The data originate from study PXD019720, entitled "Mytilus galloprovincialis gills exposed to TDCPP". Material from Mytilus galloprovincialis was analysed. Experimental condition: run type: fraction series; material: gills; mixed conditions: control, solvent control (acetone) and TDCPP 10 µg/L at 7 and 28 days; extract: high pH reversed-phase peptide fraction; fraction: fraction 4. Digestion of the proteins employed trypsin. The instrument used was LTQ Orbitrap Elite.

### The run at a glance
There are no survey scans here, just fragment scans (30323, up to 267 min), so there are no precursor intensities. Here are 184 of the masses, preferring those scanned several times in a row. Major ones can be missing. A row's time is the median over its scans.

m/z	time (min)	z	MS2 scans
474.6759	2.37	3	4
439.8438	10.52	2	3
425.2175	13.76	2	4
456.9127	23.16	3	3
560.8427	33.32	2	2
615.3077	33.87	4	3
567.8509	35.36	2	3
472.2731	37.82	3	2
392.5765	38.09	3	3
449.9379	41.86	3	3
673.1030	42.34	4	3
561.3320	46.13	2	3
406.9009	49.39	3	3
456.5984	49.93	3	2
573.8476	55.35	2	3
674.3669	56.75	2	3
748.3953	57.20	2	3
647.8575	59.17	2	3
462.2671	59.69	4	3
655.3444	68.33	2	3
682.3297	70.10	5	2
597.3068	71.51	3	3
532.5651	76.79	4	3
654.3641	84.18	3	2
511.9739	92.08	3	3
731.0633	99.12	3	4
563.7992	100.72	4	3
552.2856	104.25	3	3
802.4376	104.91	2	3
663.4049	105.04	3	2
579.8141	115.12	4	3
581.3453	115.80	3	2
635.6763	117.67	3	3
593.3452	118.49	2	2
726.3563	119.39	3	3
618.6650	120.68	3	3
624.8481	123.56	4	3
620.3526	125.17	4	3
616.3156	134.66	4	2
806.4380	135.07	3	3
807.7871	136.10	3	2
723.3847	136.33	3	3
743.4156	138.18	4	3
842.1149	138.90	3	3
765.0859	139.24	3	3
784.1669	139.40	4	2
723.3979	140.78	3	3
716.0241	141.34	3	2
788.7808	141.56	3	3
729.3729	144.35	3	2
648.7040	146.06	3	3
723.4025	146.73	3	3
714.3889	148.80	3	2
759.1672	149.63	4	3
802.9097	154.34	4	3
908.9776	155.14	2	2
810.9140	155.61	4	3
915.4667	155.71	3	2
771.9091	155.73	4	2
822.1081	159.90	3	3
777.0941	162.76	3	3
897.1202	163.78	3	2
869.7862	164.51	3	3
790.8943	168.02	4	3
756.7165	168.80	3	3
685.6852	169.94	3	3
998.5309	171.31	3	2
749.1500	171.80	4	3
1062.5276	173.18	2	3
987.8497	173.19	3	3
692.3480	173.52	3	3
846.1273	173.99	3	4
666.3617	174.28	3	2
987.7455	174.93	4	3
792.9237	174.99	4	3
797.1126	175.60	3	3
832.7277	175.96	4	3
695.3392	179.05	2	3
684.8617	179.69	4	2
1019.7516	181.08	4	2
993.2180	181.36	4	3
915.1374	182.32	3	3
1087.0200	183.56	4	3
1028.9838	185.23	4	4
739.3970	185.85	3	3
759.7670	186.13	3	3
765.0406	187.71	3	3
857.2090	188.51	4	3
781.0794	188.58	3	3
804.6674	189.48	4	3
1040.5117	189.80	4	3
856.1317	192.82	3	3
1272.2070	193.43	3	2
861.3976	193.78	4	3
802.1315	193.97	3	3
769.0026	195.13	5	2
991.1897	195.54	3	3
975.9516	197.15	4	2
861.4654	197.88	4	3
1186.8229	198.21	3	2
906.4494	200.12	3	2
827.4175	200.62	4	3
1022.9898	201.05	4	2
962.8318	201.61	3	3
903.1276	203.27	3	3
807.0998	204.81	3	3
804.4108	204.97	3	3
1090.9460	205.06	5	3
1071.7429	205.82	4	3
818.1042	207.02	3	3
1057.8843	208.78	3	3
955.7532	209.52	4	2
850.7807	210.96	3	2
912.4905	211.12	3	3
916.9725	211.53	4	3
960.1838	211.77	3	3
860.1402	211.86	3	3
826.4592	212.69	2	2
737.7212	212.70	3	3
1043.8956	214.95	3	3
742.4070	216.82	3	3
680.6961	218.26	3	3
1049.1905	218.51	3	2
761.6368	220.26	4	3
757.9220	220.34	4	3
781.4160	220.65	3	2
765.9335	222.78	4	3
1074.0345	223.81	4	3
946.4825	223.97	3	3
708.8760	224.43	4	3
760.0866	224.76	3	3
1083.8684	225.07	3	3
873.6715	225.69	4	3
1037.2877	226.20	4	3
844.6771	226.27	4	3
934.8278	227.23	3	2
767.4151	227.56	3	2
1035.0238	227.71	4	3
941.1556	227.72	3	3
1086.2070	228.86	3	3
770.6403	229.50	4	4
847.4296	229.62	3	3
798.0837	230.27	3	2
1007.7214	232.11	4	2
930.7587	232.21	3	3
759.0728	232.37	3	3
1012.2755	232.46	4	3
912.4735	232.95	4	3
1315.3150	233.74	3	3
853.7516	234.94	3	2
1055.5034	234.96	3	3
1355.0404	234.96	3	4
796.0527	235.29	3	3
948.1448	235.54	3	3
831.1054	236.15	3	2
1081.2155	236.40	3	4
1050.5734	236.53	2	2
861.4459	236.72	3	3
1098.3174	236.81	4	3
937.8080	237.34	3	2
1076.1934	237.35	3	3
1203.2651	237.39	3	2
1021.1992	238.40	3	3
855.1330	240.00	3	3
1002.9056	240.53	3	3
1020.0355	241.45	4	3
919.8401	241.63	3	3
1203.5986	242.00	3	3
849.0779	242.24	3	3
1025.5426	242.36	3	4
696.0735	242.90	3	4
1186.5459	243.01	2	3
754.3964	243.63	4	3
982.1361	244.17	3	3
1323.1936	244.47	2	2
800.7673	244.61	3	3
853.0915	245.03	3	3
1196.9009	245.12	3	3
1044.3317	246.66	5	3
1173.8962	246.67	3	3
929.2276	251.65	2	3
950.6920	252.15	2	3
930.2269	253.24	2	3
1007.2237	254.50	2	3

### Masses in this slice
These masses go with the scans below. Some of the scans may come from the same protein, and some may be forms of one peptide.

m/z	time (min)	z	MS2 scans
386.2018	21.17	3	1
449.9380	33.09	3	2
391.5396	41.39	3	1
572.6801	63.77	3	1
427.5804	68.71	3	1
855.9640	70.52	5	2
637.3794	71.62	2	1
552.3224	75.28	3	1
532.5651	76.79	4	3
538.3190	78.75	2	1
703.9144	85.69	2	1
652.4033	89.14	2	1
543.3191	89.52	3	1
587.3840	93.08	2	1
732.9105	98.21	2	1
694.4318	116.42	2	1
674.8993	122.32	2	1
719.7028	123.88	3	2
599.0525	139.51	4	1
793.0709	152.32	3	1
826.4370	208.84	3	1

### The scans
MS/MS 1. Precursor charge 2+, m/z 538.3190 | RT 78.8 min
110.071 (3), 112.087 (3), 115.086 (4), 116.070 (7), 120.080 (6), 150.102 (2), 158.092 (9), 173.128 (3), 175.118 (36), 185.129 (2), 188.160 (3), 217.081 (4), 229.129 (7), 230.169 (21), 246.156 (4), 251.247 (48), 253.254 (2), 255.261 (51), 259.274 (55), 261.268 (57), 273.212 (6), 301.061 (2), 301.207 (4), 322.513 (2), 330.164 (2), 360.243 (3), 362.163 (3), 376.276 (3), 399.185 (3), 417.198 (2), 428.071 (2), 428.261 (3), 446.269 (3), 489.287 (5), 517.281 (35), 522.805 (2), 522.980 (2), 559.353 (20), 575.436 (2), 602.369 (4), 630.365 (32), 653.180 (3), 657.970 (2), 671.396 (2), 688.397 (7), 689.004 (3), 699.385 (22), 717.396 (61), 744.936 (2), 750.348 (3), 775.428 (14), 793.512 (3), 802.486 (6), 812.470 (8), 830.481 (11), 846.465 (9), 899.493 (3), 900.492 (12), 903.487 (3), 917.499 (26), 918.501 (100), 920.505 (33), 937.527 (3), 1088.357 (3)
Fragment annotation:
ion	m/z
y1	175.12
y2	246.16
y4	446.27
y5	559.35
y6	688.40
y7	775.43
b1	301.21
b3	517.28
b4	630.37
b5	717.40
b6	830.48
y1-NH3	158.09
y2-NH3	229.13
y4-H2O	428.26
b5-H2O	699.39
b6-H2O	812.47
a1	273.21
a2	360.24
a3	489.29
a4	602.37
a6	802.49
internal-SEL	330.16
internal-SELS	417.20
imm(R-NH3)	112.09
cleaved tag	230.17
Candidates, best first:
- [TMT6plex]-ASELSLAR: near certain, 99%
Source protein: Tektin (MGAL_10B037938, A0A8B6HQ37)

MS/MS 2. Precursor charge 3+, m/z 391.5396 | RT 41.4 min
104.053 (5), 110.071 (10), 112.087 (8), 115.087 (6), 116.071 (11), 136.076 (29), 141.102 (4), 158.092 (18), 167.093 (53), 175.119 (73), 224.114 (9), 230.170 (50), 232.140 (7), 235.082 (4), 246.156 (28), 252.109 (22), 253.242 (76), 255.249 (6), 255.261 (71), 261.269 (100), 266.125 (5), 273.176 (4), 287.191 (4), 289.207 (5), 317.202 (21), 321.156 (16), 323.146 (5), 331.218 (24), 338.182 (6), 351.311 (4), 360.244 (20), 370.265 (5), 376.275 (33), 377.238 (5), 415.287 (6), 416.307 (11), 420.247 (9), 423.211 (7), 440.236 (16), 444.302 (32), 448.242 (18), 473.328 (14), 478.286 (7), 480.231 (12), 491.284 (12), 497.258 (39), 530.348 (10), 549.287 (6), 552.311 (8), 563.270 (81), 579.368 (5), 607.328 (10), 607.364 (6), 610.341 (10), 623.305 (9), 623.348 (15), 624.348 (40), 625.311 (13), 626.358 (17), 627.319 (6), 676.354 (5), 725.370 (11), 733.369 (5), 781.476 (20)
Fragment annotation:
ion	m/z
y1	175.12
y2	246.16
y3	440.24
y4	497.26
y5	610.34
y6	725.37
b1	317.20
b2	448.24
b3	563.27
b4	676.35
b5	733.37
y1-NH3	158.09
y3-NH3	423.21
y4-NH3	480.23
a1	289.21
a2	420.25
internal-GH[Carbamidomethyl]A	323.15
imm(M)	104.05
imm(H)	110.07
imm(R-NH3)	112.09
cleaved tag	230.17
Candidates, best first:
- [TMT6plex]-SMDLGH[Carbamidomethyl]AR: very likely, 90%
Source protein: Tektin (MGAL_10B037938, A0A8B6HQ37)

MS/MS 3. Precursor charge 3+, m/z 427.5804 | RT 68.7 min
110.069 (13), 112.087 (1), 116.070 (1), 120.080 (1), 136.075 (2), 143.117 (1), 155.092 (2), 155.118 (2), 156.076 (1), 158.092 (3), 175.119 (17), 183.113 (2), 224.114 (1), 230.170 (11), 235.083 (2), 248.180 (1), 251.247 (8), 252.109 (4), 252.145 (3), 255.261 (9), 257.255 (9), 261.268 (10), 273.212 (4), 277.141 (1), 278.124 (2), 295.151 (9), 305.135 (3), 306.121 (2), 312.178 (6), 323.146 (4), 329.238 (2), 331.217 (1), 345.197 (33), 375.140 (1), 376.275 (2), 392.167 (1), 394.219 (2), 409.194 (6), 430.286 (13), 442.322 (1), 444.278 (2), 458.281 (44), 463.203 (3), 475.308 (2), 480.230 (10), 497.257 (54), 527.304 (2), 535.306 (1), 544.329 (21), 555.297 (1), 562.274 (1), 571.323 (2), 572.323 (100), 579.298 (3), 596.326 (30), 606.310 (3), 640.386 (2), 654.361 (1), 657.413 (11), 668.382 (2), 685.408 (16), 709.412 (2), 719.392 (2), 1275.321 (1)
Fragment annotation:
ion	m/z
y1	175.12
y2	312.18
y4	497.26
y5	596.33
y6	709.41
b1	345.20
b2	458.28
b3	572.32
b4	685.41
y1-NH3	158.09
y2-NH3	295.15
y3-NH3	409.19
y4-NH3	480.23
y5-NH3	579.30
b3-NH3	555.30
b4-NH3	668.38
a2	430.29
a3	544.33
a4	657.41
internal-NH-CO	224.11
internal-NH	252.11
internal-ANH	323.15
imm(H)	110.07
imm(R-NH3)	112.09
cleaved tag	230.17
Candidates, best first:
- [TMT6plex]-DLNIVANHR: near certain, 99%
Source protein: Poly [ADP-ribose] polymerase (MGAL_10B064142, A0A8B6HEG2)

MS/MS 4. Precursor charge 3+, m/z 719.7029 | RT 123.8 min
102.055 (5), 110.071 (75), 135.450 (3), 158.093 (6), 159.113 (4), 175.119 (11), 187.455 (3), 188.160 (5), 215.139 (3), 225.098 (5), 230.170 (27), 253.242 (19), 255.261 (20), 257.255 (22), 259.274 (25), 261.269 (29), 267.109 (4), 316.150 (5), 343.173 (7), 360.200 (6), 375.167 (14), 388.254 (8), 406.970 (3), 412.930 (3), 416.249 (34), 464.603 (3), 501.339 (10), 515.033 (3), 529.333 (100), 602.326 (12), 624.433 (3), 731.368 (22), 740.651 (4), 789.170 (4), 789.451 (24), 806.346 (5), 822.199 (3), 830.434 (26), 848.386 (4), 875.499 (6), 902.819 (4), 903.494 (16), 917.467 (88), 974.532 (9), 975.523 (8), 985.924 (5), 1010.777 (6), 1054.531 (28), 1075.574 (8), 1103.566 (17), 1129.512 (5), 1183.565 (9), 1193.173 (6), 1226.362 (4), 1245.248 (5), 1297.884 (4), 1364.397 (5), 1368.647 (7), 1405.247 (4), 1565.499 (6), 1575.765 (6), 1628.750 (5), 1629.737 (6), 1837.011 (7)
Fragment annotation:
ion	m/z
y1	175.12
y3	360.20
y5	602.33
y6	731.37
y7	830.43
y8	917.47
y9	1054.53
y10	1183.57
y12	1368.65
y14	1628.75
b1	416.25
b2	529.33
b4	789.45
b5	903.49
b6	974.53
b7	1103.57
y1-NH3	158.09
y3-NH3	343.17
a1	388.25
a2	501.34
a5	875.50
a7	1075.57
internal-HS	225.10
internal-EH	267.11
internal-SVE	316.15
internal-PYN	375.17
imm(E)	102.06
imm(H)	110.07
cleaved tag	230.17
Candidates, best first:
- [TMT6plex]-WIPYNAEHSVEIENAR: near certain, 99%
Source protein: Poly [ADP-ribose] polymerase (MGAL_10B064142, A0A8B6HEG2)

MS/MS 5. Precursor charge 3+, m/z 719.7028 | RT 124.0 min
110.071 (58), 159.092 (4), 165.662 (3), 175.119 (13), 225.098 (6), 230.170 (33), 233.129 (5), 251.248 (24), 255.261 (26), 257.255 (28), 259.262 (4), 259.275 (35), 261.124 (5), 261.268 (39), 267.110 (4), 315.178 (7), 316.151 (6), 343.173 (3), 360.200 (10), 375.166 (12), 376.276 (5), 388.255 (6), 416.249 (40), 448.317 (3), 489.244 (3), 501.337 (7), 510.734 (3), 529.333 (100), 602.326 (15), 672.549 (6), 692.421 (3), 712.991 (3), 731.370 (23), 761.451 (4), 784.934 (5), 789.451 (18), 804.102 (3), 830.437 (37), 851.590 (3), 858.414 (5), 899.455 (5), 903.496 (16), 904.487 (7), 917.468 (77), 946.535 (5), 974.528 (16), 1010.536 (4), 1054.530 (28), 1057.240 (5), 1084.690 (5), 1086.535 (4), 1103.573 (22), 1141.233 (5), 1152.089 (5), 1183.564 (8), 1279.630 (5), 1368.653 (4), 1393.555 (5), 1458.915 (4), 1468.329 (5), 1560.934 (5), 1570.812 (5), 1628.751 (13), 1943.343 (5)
Same precursor as scan 4 and at about the same time. Recurring here: that scan's y3, y5, y6, y7, y8, y9, y10 and y12.
Fragment annotation:
ion	m/z
y1	175.12
y3	360.20
y4	489.24
y5	602.33
y6	731.37
y7	830.44
y8	917.47
y9	1054.53
y10	1183.56
y12	1368.65
b1	416.25
b2	529.33
b4	789.45
b5	903.50
b6	974.53
b7	1103.57
b13^2	899.46
y3-NH3	343.17
a1	388.26
a2	501.34
a4	761.45
a6	946.54
internal-HS	225.10
internal-PY-CO	233.13
internal-PY	261.12
internal-EH	267.11
internal-SVE	316.15
internal-PYN	375.17
imm(H)	110.07
imm(W)	159.09
cleaved tag	230.17
Candidates, best first:
- [TMT6plex]-WIPYNAEHSVEIENAR: near certain, 99%
Source protein: Poly [ADP-ribose] polymerase (MGAL_10B064142, A0A8B6HEG2)

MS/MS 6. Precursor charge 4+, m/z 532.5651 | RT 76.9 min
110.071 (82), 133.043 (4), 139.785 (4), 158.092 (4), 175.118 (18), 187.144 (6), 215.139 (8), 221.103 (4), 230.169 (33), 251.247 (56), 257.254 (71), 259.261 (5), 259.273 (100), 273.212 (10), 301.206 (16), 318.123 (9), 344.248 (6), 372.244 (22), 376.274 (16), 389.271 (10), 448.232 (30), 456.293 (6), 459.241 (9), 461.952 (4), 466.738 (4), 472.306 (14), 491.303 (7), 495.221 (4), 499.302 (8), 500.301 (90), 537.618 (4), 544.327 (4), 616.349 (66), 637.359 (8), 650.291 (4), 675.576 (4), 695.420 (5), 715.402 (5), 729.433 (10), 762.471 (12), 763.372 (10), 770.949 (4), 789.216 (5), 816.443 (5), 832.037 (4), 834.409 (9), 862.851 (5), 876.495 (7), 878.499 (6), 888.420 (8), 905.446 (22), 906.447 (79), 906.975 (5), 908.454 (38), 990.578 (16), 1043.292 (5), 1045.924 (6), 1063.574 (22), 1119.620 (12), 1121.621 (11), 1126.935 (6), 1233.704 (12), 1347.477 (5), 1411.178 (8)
Fragment annotation:
ion	m/z
y1	376.27
y2	491.30
y8^2	695.42
y11^2	878.50
b1	301.21
b2	372.24
b3	500.30
b4	637.36
b12^2	876.50
a1	273.21
a2	344.25
a3	472.31
internal-DAK[TMT6plex]	544.33
imm(H)	110.07
cleaved tag	230.17
Candidates, best first:
- [TMT6plex]-AAQHTLEIDAK[TMT6plex]DK[TMT6plex]: near certain, 99%
Source protein: Tektin (MGAL_10B037938, A0A8B6HQ37)

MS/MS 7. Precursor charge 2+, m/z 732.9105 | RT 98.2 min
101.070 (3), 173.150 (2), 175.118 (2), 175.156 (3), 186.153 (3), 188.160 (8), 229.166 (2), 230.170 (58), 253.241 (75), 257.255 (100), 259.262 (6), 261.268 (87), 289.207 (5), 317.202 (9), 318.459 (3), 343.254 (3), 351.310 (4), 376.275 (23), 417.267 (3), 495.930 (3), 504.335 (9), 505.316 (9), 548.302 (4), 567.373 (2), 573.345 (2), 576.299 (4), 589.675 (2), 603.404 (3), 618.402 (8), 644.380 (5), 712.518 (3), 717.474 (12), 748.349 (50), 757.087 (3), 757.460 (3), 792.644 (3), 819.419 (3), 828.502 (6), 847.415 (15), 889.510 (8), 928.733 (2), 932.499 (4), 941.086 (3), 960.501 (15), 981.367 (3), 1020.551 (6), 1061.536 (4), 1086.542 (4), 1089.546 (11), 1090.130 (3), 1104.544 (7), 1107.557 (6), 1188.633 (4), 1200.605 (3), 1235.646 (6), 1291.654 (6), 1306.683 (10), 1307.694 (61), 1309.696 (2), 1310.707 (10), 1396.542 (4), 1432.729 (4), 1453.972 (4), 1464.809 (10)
Fragment annotation:
ion	m/z
y1	376.28
y2	505.32
y3	618.40
y4	717.47
y6	889.51
y7	1020.55
b1	317.20
b3	576.30
b5	748.35
b6	847.42
b7	960.50
b8	1089.55
a1	289.21
a2	417.27
a3	548.30
a6	819.42
precursor	1464.81
imm(Q)	101.07
cleaved tag	230.17
Candidates, best first:
- [TMT6plex]-SQMGDVIEK[TMT6plex]: near certain, 99%
Source protein: Uncharacterized protein (MGAL_10B003980, A0A8B6EQN5)

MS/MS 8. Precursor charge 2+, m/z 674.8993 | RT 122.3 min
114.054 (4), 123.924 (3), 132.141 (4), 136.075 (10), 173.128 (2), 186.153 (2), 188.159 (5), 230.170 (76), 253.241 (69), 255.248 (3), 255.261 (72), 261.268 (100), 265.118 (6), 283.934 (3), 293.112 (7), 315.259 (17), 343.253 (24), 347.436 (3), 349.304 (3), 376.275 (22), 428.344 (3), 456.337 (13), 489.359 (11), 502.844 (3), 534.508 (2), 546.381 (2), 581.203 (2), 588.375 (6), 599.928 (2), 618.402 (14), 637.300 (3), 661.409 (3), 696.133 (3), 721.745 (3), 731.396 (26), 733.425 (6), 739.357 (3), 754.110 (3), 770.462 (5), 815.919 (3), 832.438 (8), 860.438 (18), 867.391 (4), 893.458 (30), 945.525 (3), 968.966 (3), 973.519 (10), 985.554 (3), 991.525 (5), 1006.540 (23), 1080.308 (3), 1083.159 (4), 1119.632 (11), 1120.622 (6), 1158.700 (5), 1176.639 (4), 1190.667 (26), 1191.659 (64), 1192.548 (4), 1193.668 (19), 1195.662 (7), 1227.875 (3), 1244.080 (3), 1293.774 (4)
Fragment annotation:
ion	m/z
y1	376.28
y2	489.36
y3	618.40
y4	733.43
y5	893.46
y6	1006.54
b1	343.25
b2	456.34
b4	731.40
b5	860.44
b6	973.52
a1	315.26
a2	428.34
a3	588.38
a5	832.44
a6	945.53
cleaved tag	230.17
Candidates, best first:
- [TMT6plex]-LIC[Carbamidomethyl]DELK[TMT6plex]: near certain, 98%
Source protein: Aspartyl aminopeptidase (MGAL_10B022580, A0A8B6CUP0)

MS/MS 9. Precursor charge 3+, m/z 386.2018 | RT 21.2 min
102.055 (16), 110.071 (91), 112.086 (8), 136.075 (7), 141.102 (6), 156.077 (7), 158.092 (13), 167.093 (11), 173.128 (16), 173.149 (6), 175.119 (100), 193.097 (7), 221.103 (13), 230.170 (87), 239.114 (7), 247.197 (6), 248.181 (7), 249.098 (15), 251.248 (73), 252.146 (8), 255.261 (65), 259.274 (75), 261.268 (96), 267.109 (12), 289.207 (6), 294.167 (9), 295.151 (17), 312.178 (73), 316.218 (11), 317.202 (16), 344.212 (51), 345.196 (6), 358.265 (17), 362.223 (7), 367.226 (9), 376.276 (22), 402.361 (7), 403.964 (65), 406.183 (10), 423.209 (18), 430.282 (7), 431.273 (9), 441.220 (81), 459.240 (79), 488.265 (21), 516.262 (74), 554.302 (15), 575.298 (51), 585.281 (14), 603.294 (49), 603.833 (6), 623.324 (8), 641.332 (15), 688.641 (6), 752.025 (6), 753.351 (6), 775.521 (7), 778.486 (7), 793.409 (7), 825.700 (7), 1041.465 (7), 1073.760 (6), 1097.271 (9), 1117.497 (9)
Fragment annotation:
ion	m/z
y1	175.12
y2	312.18
y3	441.22
y4	554.30
y5	641.33
b1	344.21
b2	459.24
b3	516.26
b4	603.29
y1-NH3	158.09
y2-H2O	294.17
y2-NH3	295.15
y3-H2O	423.21
y5-H2O	623.32
b4-H2O	585.28
a1	316.22
a3	488.27
a4	575.30
internal-EH-CO	239.11
internal-EH-H2O	249.10
internal-EH	267.11
imm(E)	102.06
imm(H)	110.07
imm(R-NH3)	112.09
cleaved tag	230.17
Candidates, best first:
- [TMT6plex]-NN[Deamidated]GSIEHR: very likely, 90%
- [TMT6plex]-N[Deamidated]NGSIEHR: long shot, 5%
Positional isomers that this scan does not fully resolve.
Source protein: Aspartyl aminopeptidase (MGAL_10B022580, A0A8B6CUP0)

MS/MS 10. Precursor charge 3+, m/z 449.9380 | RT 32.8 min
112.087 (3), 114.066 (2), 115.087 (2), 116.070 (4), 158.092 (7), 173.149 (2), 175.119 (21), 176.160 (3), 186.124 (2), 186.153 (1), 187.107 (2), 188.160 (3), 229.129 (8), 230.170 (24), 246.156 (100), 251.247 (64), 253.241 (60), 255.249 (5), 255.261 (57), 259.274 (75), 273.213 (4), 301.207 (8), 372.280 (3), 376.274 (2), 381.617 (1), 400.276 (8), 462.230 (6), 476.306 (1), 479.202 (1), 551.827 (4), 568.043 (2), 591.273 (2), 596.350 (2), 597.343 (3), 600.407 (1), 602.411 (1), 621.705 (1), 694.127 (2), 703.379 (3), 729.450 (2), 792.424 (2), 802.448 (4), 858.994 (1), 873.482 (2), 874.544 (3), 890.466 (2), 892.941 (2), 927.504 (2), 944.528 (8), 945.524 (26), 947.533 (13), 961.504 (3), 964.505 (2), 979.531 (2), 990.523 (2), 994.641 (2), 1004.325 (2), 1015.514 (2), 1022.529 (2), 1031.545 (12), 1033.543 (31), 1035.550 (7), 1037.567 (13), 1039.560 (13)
Fragment annotation:
ion	m/z
y1	175.12
y2	246.16
y4	462.23
y5	591.27
b1	301.21
b2	400.28
b6^2	551.83
y1-NH3	158.09
y2-NH3	229.13
a1	273.21
a2	372.28
internal-K[TMT6plex]ETD	703.38
imm(R-NH3)	112.09
cleaved tag	230.17
Candidates, best first:
- [TMT6plex]-AVK[TMT6plex]ETDAR: very likely, 90%
Source protein: Tektin (MGAL_10B037938, A0A8B6HQ37)

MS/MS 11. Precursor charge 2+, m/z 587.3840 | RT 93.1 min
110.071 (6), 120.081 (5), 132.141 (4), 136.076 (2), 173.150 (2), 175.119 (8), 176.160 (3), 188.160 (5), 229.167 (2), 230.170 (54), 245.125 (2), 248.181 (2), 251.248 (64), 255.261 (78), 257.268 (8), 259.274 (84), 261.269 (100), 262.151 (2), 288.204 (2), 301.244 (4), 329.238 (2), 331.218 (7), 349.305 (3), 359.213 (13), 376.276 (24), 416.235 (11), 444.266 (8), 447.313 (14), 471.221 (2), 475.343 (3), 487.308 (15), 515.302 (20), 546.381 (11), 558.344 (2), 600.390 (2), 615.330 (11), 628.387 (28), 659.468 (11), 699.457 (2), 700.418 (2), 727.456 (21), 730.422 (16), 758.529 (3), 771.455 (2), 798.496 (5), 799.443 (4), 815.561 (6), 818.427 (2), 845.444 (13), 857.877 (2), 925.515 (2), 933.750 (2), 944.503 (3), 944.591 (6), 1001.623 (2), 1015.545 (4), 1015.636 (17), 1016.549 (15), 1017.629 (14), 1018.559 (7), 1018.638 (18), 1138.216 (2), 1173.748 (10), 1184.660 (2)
Fragment annotation:
ion	m/z
y1	376.28
y2	447.31
y3	546.38
y4	659.47
y5	758.53
y6	815.56
b1	359.21
b2	416.24
b3	515.30
b4	628.39
b5	727.46
b6	798.50
a1	331.22
a3	487.31
a4	600.39
a5	699.46
cleaved tag	230.17
Candidates, best first:
- [TMT6plex]-EGVLVAK[TMT6plex]: near certain, 99%
Source protein: Small subunit ribosomal protein S10e (MGAL_10B009147, A0A8B6F519)

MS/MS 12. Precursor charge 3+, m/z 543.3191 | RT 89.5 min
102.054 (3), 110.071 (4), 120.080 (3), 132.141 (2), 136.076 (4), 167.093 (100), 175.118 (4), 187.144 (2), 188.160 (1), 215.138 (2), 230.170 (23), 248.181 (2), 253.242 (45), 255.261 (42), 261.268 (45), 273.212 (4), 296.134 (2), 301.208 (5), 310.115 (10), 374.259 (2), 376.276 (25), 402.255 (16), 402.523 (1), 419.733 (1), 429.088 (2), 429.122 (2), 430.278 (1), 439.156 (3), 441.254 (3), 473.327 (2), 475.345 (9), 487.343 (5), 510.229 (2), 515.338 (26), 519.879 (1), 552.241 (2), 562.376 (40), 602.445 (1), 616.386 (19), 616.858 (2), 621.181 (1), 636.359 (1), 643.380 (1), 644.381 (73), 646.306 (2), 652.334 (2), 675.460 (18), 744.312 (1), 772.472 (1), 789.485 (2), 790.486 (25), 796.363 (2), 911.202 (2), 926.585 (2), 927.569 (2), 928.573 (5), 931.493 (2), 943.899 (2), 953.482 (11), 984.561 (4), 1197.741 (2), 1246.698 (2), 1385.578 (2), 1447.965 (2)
Fragment annotation:
ion	m/z
y1	376.28
y2	475.35
y3	562.38
y4	675.46
y5	790.49
y6	984.56
b1	301.21
b2	402.26
b3	515.34
b4	644.38
b5^2	419.73
b6	953.48
y5-H2O	772.47
a1	273.21
a2	374.26
a3	487.34
a4	616.39
internal-TL-CO	187.14
internal-TL	215.14
internal-H[Carbamidomethyl]D	310.12
internal-EH[Carbamidomethyl]D	439.16
internal-H[Carbamidomethyl]DIS	510.23
internal-LEH[Carbamidomethyl]D	552.24
imm(E)	102.05
imm(H)	110.07
cleaved tag	230.17
Candidates, best first:
- [TMT6plex]-ATLEH[Carbamidomethyl]DISVK[TMT6plex]: very likely, 90%
Source protein: Tektin (MGAL_10B037938, A0A8B6HQ37)

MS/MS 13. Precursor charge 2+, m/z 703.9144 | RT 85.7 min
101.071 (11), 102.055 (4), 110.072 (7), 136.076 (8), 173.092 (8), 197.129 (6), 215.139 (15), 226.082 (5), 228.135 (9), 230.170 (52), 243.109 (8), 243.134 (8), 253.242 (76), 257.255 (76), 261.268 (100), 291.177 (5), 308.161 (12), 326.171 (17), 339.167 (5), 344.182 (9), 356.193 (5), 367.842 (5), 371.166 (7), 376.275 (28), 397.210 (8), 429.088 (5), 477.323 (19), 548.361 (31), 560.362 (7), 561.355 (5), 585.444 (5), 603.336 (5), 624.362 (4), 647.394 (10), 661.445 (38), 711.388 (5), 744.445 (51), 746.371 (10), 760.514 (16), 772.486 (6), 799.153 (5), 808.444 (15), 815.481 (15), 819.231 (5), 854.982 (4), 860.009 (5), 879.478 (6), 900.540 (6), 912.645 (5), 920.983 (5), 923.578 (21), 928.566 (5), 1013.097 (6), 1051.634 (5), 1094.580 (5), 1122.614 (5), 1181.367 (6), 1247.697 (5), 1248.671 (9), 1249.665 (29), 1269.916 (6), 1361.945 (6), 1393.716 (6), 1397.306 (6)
Fragment annotation:
ion	m/z
y1	376.28
y2	477.32
y3	548.36
y4	661.45
y5	760.51
y6	923.58
y7	1051.63
b2	228.14
b3	356.19
b3-NH3	339.17
internal-NQQ	371.17
imm(Q)	101.07
imm(Y)	136.08
cleaved tag	230.17
Candidates, best first:
- INQQYVIATK[TMT6plex]: near certain, 99%
Source protein: Large ribosomal subunit protein eL6 (MGAL_10B089532, A0A8B6EI40)

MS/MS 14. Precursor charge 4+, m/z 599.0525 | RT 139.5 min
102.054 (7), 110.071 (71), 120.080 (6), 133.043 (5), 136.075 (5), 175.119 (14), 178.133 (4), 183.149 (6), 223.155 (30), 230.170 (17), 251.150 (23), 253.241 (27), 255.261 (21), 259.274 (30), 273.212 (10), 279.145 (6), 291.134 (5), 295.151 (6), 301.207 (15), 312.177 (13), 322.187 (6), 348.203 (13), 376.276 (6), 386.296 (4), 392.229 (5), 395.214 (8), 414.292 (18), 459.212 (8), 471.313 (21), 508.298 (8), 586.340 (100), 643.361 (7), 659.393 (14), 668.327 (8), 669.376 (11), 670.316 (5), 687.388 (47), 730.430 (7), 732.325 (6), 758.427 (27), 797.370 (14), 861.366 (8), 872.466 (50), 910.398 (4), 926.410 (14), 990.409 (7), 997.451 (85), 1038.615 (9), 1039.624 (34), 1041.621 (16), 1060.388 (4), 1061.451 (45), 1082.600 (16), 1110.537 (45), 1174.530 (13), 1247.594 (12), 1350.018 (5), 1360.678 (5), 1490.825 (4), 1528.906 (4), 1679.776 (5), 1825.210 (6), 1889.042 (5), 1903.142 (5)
Fragment annotation:
ion	m/z
y1	175.12
y2	312.18
y3	459.21
y5	732.33
y6	861.37
y7	990.41
y8	1061.45
y9	1174.53
b1	301.21
b2	414.29
b3	471.31
b4	586.34
b5	687.39
b6	758.43
b7	872.47
b9	1082.60
y2-NH3	295.15
y3-CH4SO	395.21
y4-CH4SO	508.30
y5-CH4SO	668.33
y6-CH4SO	797.37
y7-CH4SO	926.41
y8-CH4SO	997.45
y9-CH4SO	1110.54
y10-CH4SO	1247.59
y11-CH4SO	1360.68
b5-H2O	669.38
a1	273.21
a2	386.30
a5	659.39
a6	730.43
internal-LH-CO	223.16
internal-LH	251.15
internal-HIA	322.19
internal-PLH	348.20
imm(E)	102.05
imm(H)	110.07
imm(C(cam))	133.04
cleaved tag	230.17
Candidates, best first:
- [TMT6plex]-ALGDTANPLHIAEEC[Carbamidomethyl]LM[Oxidation]HR: near certain, 99%
Source protein: Tektin (MGAL_10B037938, A0A8B6HQ37)

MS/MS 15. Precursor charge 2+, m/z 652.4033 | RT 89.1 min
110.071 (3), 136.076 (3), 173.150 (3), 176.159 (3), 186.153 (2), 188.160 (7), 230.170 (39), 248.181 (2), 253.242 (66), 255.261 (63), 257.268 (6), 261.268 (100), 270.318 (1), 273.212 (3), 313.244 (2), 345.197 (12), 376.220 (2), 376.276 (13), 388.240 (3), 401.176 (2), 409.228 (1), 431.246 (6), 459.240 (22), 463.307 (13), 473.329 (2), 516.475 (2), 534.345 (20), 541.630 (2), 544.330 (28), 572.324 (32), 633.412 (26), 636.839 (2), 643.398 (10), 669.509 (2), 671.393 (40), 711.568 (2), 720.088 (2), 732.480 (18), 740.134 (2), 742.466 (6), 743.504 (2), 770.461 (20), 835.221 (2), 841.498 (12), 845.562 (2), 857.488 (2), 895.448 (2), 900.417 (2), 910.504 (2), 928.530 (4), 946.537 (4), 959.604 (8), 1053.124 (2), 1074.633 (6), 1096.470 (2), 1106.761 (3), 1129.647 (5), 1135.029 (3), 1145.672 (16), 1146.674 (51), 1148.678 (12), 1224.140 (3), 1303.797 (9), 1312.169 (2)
Fragment annotation:
ion	m/z
y1	376.28
y2	463.31
y3	534.35
y4	633.41
y5	732.48
y6	845.56
y7	959.60
b1	345.20
b2	459.24
b3	572.32
b4	671.39
b5	770.46
b6	841.50
b7	928.53
a2	431.25
a3	544.33
a5	742.47
precursor-H2O^2	643.40
precursor	1303.80
cleaved tag	230.17
Candidates, best first:
- [TMT6plex]-DNIVVASK[TMT6plex]: near certain, 99%
Source protein: NADP-dependent oxidoreductase domain-containing protein (MGAL_10B038177, A0A8B6GM89)

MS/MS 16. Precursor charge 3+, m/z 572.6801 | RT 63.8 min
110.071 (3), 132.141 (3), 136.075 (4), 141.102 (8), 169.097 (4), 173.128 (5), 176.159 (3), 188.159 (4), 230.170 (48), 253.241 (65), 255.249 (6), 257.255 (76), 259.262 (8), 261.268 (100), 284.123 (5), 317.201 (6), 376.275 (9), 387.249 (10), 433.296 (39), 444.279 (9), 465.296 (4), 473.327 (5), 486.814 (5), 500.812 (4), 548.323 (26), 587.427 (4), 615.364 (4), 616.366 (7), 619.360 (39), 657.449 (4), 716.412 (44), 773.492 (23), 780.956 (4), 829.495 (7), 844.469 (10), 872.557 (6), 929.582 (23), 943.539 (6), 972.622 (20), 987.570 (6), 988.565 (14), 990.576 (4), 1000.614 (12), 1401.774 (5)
Fragment annotation:
ion	m/z
y1	376.28
y2	433.30
y3	548.32
y4	619.36
y5	716.41
y7	844.47
y8	943.54
b1	587.43
b3	773.49
b3^2	387.25
b4	872.56
b5	929.58
b5^2	465.30
b6	1000.61
b6^2	500.81
a6	972.62
internal-PAD	284.12
cleaved tag	230.17
Candidates, best first:
- [TMT6plex]-K[TMT6plex]ADVGAPADGK[TMT6plex]: near certain, 99%
Source protein: Small subunit ribosomal protein S10e (MGAL_10B009147, A0A8B6F519)

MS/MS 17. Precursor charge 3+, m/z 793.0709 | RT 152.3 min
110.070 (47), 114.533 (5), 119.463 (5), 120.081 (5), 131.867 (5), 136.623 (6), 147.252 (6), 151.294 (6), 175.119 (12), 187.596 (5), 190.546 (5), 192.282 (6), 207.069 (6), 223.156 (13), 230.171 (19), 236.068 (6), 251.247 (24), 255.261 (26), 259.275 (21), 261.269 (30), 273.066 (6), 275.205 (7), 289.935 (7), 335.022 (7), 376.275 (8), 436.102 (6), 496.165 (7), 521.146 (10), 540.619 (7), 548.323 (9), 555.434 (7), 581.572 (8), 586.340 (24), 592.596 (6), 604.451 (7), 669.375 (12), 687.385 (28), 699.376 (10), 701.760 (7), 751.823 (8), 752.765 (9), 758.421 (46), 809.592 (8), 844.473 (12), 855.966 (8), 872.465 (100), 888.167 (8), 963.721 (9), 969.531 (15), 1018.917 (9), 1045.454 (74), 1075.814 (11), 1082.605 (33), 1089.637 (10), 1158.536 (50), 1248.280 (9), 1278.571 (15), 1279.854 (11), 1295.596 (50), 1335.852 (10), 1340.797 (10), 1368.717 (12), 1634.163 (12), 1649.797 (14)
Relative to scan 14, this peptide measures about 15.99 Da lighter. The peaks in common include that scan's b4, b5, b6, b7, b9 and y1. Shifted by that mass: scan 14's y8 to 1045.45, y9 to 1158.54.
Fragment annotation:
ion	m/z
y1	175.12
y8	1045.45
y9	1158.54
y10	1295.60
b4	586.34
b5	687.39
b6	758.42
b7	872.47
b9	1082.61
y10-NH3	1278.57
b5-H2O	669.38
a7	844.47
imm(H)	110.07
cleaved tag	230.17
Candidates, best first:
- [TMT6plex]-ALGDTANPLHIAEEC[Carbamidomethyl]LMHR: near certain, 99%
Source protein: Tektin (MGAL_10B037938, A0A8B6HQ37)

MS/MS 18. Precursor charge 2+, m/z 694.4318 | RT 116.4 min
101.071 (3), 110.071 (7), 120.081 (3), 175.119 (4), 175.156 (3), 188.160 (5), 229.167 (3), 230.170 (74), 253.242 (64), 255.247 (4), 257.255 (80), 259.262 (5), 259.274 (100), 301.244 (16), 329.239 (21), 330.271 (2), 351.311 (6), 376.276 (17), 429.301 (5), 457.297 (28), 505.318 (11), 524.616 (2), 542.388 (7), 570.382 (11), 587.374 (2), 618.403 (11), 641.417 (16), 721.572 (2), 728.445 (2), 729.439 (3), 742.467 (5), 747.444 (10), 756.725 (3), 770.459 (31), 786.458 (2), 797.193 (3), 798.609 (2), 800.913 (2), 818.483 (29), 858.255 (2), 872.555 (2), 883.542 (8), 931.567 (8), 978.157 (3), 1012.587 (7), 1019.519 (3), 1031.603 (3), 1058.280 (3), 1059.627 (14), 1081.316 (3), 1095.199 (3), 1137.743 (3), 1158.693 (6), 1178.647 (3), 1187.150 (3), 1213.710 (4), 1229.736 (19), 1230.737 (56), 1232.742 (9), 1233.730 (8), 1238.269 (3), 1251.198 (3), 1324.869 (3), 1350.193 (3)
Fragment annotation:
ion	m/z
y1	376.28
y2	505.32
y3	618.40
y4	747.44
y5	818.48
y6	931.57
y7	1059.63
b1	329.24
b2	457.30
b3	570.38
b4	641.42
b5	770.46
b6	883.54
b7	1012.59
y4-H2O	729.44
a1	301.24
a2	429.30
a3	542.39
a5	742.47
imm(Q)	101.07
cleaved tag	230.17
Candidates, best first:
- [TMT6plex]-VQIAEIEK[TMT6plex]: near certain, 99%
Source protein: Pre-mRNA-processing-splicing factor 8 (MGAL_10B064751, A0A8B6ECQ3)

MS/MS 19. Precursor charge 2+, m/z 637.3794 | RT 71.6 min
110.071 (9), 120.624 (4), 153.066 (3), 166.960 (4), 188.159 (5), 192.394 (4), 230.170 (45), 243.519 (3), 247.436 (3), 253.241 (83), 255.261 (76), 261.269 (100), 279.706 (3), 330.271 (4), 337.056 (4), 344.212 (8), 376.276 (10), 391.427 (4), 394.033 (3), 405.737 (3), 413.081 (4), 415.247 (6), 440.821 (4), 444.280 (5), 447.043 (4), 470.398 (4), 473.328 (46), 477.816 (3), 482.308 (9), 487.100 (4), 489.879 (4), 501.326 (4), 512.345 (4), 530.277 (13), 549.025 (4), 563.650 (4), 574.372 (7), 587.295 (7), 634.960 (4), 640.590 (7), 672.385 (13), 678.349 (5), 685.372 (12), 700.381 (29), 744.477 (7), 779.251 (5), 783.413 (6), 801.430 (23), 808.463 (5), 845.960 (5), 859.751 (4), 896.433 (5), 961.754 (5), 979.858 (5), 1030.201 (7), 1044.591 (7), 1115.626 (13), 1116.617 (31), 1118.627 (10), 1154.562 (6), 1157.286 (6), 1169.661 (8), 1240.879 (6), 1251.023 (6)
Fragment annotation:
ion	m/z
y1	376.28
y2	473.33
y3	574.37
y5	744.48
b1	344.21
b2	415.25
b3	530.28
b4	587.30
b5	700.38
b6	801.43
b6-H2O	783.41
a5	672.39
cleaved tag	230.17
Candidates, best first:
- [TMT6plex]-NADGLTPK[TMT6plex]: near certain, 99%
Source protein: Uncharacterized protein (MGAL_10B063162, A0A8B6H3J0)

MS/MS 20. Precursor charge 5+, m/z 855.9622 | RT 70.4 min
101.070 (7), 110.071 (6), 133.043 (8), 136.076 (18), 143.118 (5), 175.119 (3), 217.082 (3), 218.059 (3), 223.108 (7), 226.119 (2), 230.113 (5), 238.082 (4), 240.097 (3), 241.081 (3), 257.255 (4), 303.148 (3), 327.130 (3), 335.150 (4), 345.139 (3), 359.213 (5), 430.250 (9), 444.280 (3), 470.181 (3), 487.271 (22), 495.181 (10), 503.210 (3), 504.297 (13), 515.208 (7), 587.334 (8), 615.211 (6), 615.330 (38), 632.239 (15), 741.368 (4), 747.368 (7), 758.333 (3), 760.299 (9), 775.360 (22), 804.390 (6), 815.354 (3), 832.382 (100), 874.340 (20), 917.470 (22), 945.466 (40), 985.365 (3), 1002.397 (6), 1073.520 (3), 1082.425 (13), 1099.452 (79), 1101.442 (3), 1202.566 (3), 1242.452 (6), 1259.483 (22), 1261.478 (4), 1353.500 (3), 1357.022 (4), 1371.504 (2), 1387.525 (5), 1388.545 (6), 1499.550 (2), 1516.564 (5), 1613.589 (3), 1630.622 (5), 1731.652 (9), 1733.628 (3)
Fragment annotation:
ion	m/z
y1	175.12
y2	335.15
y3	495.18
y4	632.24
y5	760.30
y6	874.34
y7	1002.40
y8	1099.45
y9	1259.48
y12	1630.62
b1	359.21
b2	430.25
b3	487.27
b4	615.33
b5	775.36
b6	832.38
b7	945.47
b8	1073.52
b9	1202.57
y4-NH3	615.21
y7-NH3	985.37
y8-NH3	1082.43
y9-NH3	1242.45
y11-NH3	1499.55
y12-NH3	1613.59
b5-NH3	758.33
b6-NH3	815.35
a4	587.33
a5	747.37
a6	804.39
a7	917.47
internal-ES	217.08
internal-C[Carbamidomethyl]G	218.06
internal-PQ	226.12
internal-QES-H2O	327.13
internal-QES	345.14
internal-TC[Carbamidomethyl]AH	470.18
imm(Q)	101.07
imm(H)	110.07
imm(C(cam))	133.04
imm(Y)	136.08
Candidates, best first:
- [TMT6plex]-EAGQC[Carbamidomethyl]GIQESYLTC[Carbamidomethyl]AHVNHC[Carbamidomethyl]TNEQC[Carbamidomethyl]PQNQHC[Carbamidomethyl]C[Carbamidomethyl]R: near certain, 99%
Source protein: Antistasin-like domain-containing protein (MGAL_10B069366, A0A8B6BW56)

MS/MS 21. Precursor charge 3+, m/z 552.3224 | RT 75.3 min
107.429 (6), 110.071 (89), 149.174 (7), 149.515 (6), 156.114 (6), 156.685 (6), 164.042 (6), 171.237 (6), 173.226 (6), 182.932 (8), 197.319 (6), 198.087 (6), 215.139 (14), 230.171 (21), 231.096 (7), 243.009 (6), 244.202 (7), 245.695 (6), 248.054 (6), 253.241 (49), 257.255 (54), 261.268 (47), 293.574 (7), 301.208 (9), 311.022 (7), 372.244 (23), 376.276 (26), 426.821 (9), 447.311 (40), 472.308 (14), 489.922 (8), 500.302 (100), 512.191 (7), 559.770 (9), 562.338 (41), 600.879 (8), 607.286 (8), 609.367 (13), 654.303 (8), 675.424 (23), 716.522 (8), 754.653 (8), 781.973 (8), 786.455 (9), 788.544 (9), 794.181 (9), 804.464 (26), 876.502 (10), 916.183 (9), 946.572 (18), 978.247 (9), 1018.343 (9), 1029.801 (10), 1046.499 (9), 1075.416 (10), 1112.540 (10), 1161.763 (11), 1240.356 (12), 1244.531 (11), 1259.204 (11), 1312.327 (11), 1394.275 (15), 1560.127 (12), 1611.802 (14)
Against scan 6, the neutral mass is about 472.29 Da lighter. Shared peaks include that scan's b1, b2, b3 and y1.
Fragment annotation:
ion	m/z
y1	376.28
y2	447.31
y3	562.34
y4	675.42
y5	804.46
b1	301.21
b2	372.24
b3	500.30
y5-H2O	786.46
a3	472.31
imm(H)	110.07
cleaved tag	230.17
Candidates, best first:
- [TMT6plex]-AAQHTLEIDAK[TMT6plex]: near certain, 99%
Source protein: Tektin (MGAL_10B037938, A0A8B6HQ37)

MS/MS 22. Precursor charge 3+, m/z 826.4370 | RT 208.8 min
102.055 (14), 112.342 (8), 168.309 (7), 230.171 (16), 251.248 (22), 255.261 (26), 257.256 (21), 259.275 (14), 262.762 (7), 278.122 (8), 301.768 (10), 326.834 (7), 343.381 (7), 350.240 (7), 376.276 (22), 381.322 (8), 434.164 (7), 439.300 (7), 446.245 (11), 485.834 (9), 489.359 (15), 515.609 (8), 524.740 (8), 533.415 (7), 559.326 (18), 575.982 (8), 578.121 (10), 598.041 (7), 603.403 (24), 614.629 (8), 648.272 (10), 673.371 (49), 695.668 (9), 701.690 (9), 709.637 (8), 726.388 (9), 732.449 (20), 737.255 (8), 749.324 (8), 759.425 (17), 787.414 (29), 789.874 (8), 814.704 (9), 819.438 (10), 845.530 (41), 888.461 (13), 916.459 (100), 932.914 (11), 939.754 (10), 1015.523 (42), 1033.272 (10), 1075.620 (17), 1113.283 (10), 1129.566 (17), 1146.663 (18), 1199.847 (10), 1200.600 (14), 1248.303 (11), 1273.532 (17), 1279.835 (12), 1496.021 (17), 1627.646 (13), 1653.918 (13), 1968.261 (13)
Fragment annotation:
ion	m/z
y1	376.28
y2	489.36
y3	603.40
y4	732.45
y5	845.53
y7	1075.62
y8	1146.66
b2	446.25
b3	559.33
b4	673.37
b5	787.41
b6	916.46
b7	1015.52
b8	1129.57
b9	1200.60
a6	888.46
imm(E)	102.06
cleaved tag	230.17
Candidates, best first:
- [TMT6plex]-SELNNEVNAMATEIENLK[TMT6plex]: near certain, 99%
Source protein: Tektin (MGAL_10B037938, A0A8B6HQ37)

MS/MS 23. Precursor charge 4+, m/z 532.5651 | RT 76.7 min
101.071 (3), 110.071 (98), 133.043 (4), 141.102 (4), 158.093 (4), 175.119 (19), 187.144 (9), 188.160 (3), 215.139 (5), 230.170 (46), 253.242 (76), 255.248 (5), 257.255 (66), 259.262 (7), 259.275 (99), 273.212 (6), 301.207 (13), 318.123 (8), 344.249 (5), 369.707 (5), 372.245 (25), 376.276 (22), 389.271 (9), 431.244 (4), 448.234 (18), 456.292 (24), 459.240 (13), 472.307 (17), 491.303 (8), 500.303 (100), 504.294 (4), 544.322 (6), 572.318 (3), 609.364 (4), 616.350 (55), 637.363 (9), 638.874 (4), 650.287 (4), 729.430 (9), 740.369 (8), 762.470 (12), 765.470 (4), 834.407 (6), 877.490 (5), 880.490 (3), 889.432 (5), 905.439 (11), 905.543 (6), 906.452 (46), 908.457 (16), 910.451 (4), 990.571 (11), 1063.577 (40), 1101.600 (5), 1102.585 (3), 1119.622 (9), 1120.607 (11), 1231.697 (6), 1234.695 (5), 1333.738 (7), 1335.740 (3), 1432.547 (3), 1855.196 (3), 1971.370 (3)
The same precursor as scan 6 and at about the same time. The peaks in common include that scan's b1, b2, b3, b4, y1 and y2.
Fragment annotation:
ion	m/z
y1	376.28
y2	491.30
y7^2	638.87
b1	301.21
b2	372.25
b3	500.30
b4	637.36
b5^2	369.71
a1	273.21
a2	344.25
a3	472.31
a4	609.36
imm(Q)	101.07
imm(H)	110.07
cleaved tag	230.17
Candidates, best first:
- [TMT6plex]-AAQHTLEIDAK[TMT6plex]DK[TMT6plex]: near certain, 99%
Source protein: Tektin (MGAL_10B037938, A0A8B6HQ37)

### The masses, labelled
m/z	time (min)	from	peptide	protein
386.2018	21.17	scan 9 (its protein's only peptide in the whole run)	[TMT6plex]-NN[Deamidated]GSIEHR (site uncertain)	Aspartyl aminopeptidase (A0A8B6CUP0) (rests on one peptide)
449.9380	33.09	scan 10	[TMT6plex]-AVK[TMT6plex]ETDAR	Tektin (A0A8B6HQ37)
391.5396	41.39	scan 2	[TMT6plex]-SMDLGH[Carbamidomethyl]AR	Tektin (A0A8B6HQ37)
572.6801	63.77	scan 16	[TMT6plex]-K[TMT6plex]ADVGAPADGK[TMT6plex]	Small subunit ribosomal protein S10e (A0A8B6F519)
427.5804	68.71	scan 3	[TMT6plex]-DLNIVANHR	Poly [ADP-ribose] polymerase (A0A8B6HEG2)
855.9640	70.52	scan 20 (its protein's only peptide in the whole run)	[TMT6plex]-EAGQC[Carbamidomethyl]GIQESYLTC[Carbamidomethyl]AHVNHC[Carbamidomethyl]TNEQC[Carbamidomethyl]PQNQHC[Carbamidomethyl]C[Carbamidomethyl]R	Antistasin-like domain-containing protein (A0A8B6BW56) (rests on one peptide)
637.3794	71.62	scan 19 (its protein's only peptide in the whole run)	[TMT6plex]-NADGLTPK[TMT6plex]	Uncharacterized protein (A0A8B6H3J0) (rests on one peptide)
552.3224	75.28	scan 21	[TMT6plex]-AAQHTLEIDAK[TMT6plex]	Tektin (A0A8B6HQ37)
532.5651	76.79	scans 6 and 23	[TMT6plex]-AAQHTLEIDAK[TMT6plex]DK[TMT6plex]	Tektin (A0A8B6HQ37)
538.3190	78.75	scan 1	[TMT6plex]-ASELSLAR	Tektin (A0A8B6HQ37)
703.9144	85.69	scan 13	INQQYVIATK[TMT6plex]	Large ribosomal subunit protein eL6 (A0A8B6EI40)
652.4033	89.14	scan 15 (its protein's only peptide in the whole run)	[TMT6plex]-DNIVVASK[TMT6plex]	NADP-dependent oxidoreductase domain-containing protein (A0A8B6GM89) (rests on one peptide)
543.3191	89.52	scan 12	[TMT6plex]-ATLEH[Carbamidomethyl]DISVK[TMT6plex]	Tektin (A0A8B6HQ37)
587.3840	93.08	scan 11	[TMT6plex]-EGVLVAK[TMT6plex]	Small subunit ribosomal protein S10e (A0A8B6F519)
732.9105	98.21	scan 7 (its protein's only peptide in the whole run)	[TMT6plex]-SQMGDVIEK[TMT6plex]	Uncharacterized protein (A0A8B6EQN5) (rests on one peptide)
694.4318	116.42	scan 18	[TMT6plex]-VQIAEIEK[TMT6plex]	Pre-mRNA-processing-splicing factor 8 (A0A8B6ECQ3)
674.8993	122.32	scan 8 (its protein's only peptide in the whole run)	[TMT6plex]-LIC[Carbamidomethyl]DELK[TMT6plex]	Aspartyl aminopeptidase (A0A8B6CUP0) (rests on one peptide)
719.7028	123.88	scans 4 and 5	[TMT6plex]-WIPYNAEHSVEIENAR	Poly [ADP-ribose] polymerase (A0A8B6HEG2)
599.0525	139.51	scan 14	[TMT6plex]-ALGDTANPLHIAEEC[Carbamidomethyl]LM[Oxidation]HR	Tektin (A0A8B6HQ37)
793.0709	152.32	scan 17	[TMT6plex]-ALGDTANPLHIAEEC[Carbamidomethyl]LMHR	Tektin (A0A8B6HQ37)
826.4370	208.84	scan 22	[TMT6plex]-SELNNEVNAMATEIENLK[TMT6plex]	Tektin (A0A8B6HQ37)

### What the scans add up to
- Scans 1, 2, 6, 10, 12, 14, 17, 21, 22 and 23: 8 peptides of Tektin (MGAL_10B037938, A0A8B6HQ37). These scans cover residues 67-74, 121-128, 152-169, 178-196, 243-255, 434-441 and 447-456 of its 489 residues.
- Scans 3, 4 and 5: 2 peptides of Poly [ADP-ribose] polymerase (MGAL_10B064142, A0A8B6HEG2). These scans cover residues 121-136 and 141-149 of its 745 residues.
- Scans 8 and 9: 2 peptides of Aspartyl aminopeptidase (MGAL_10B022580, A0A8B6CUP0). These scans cover residues 148-155 and 229-235 of its 476 residues.
- Scans 11 and 16: 2 peptides of Small subunit ribosomal protein S10e (MGAL_10B009147, A0A8B6F519). These scans cover residues 39-45 and 156-166 of its 183 residues.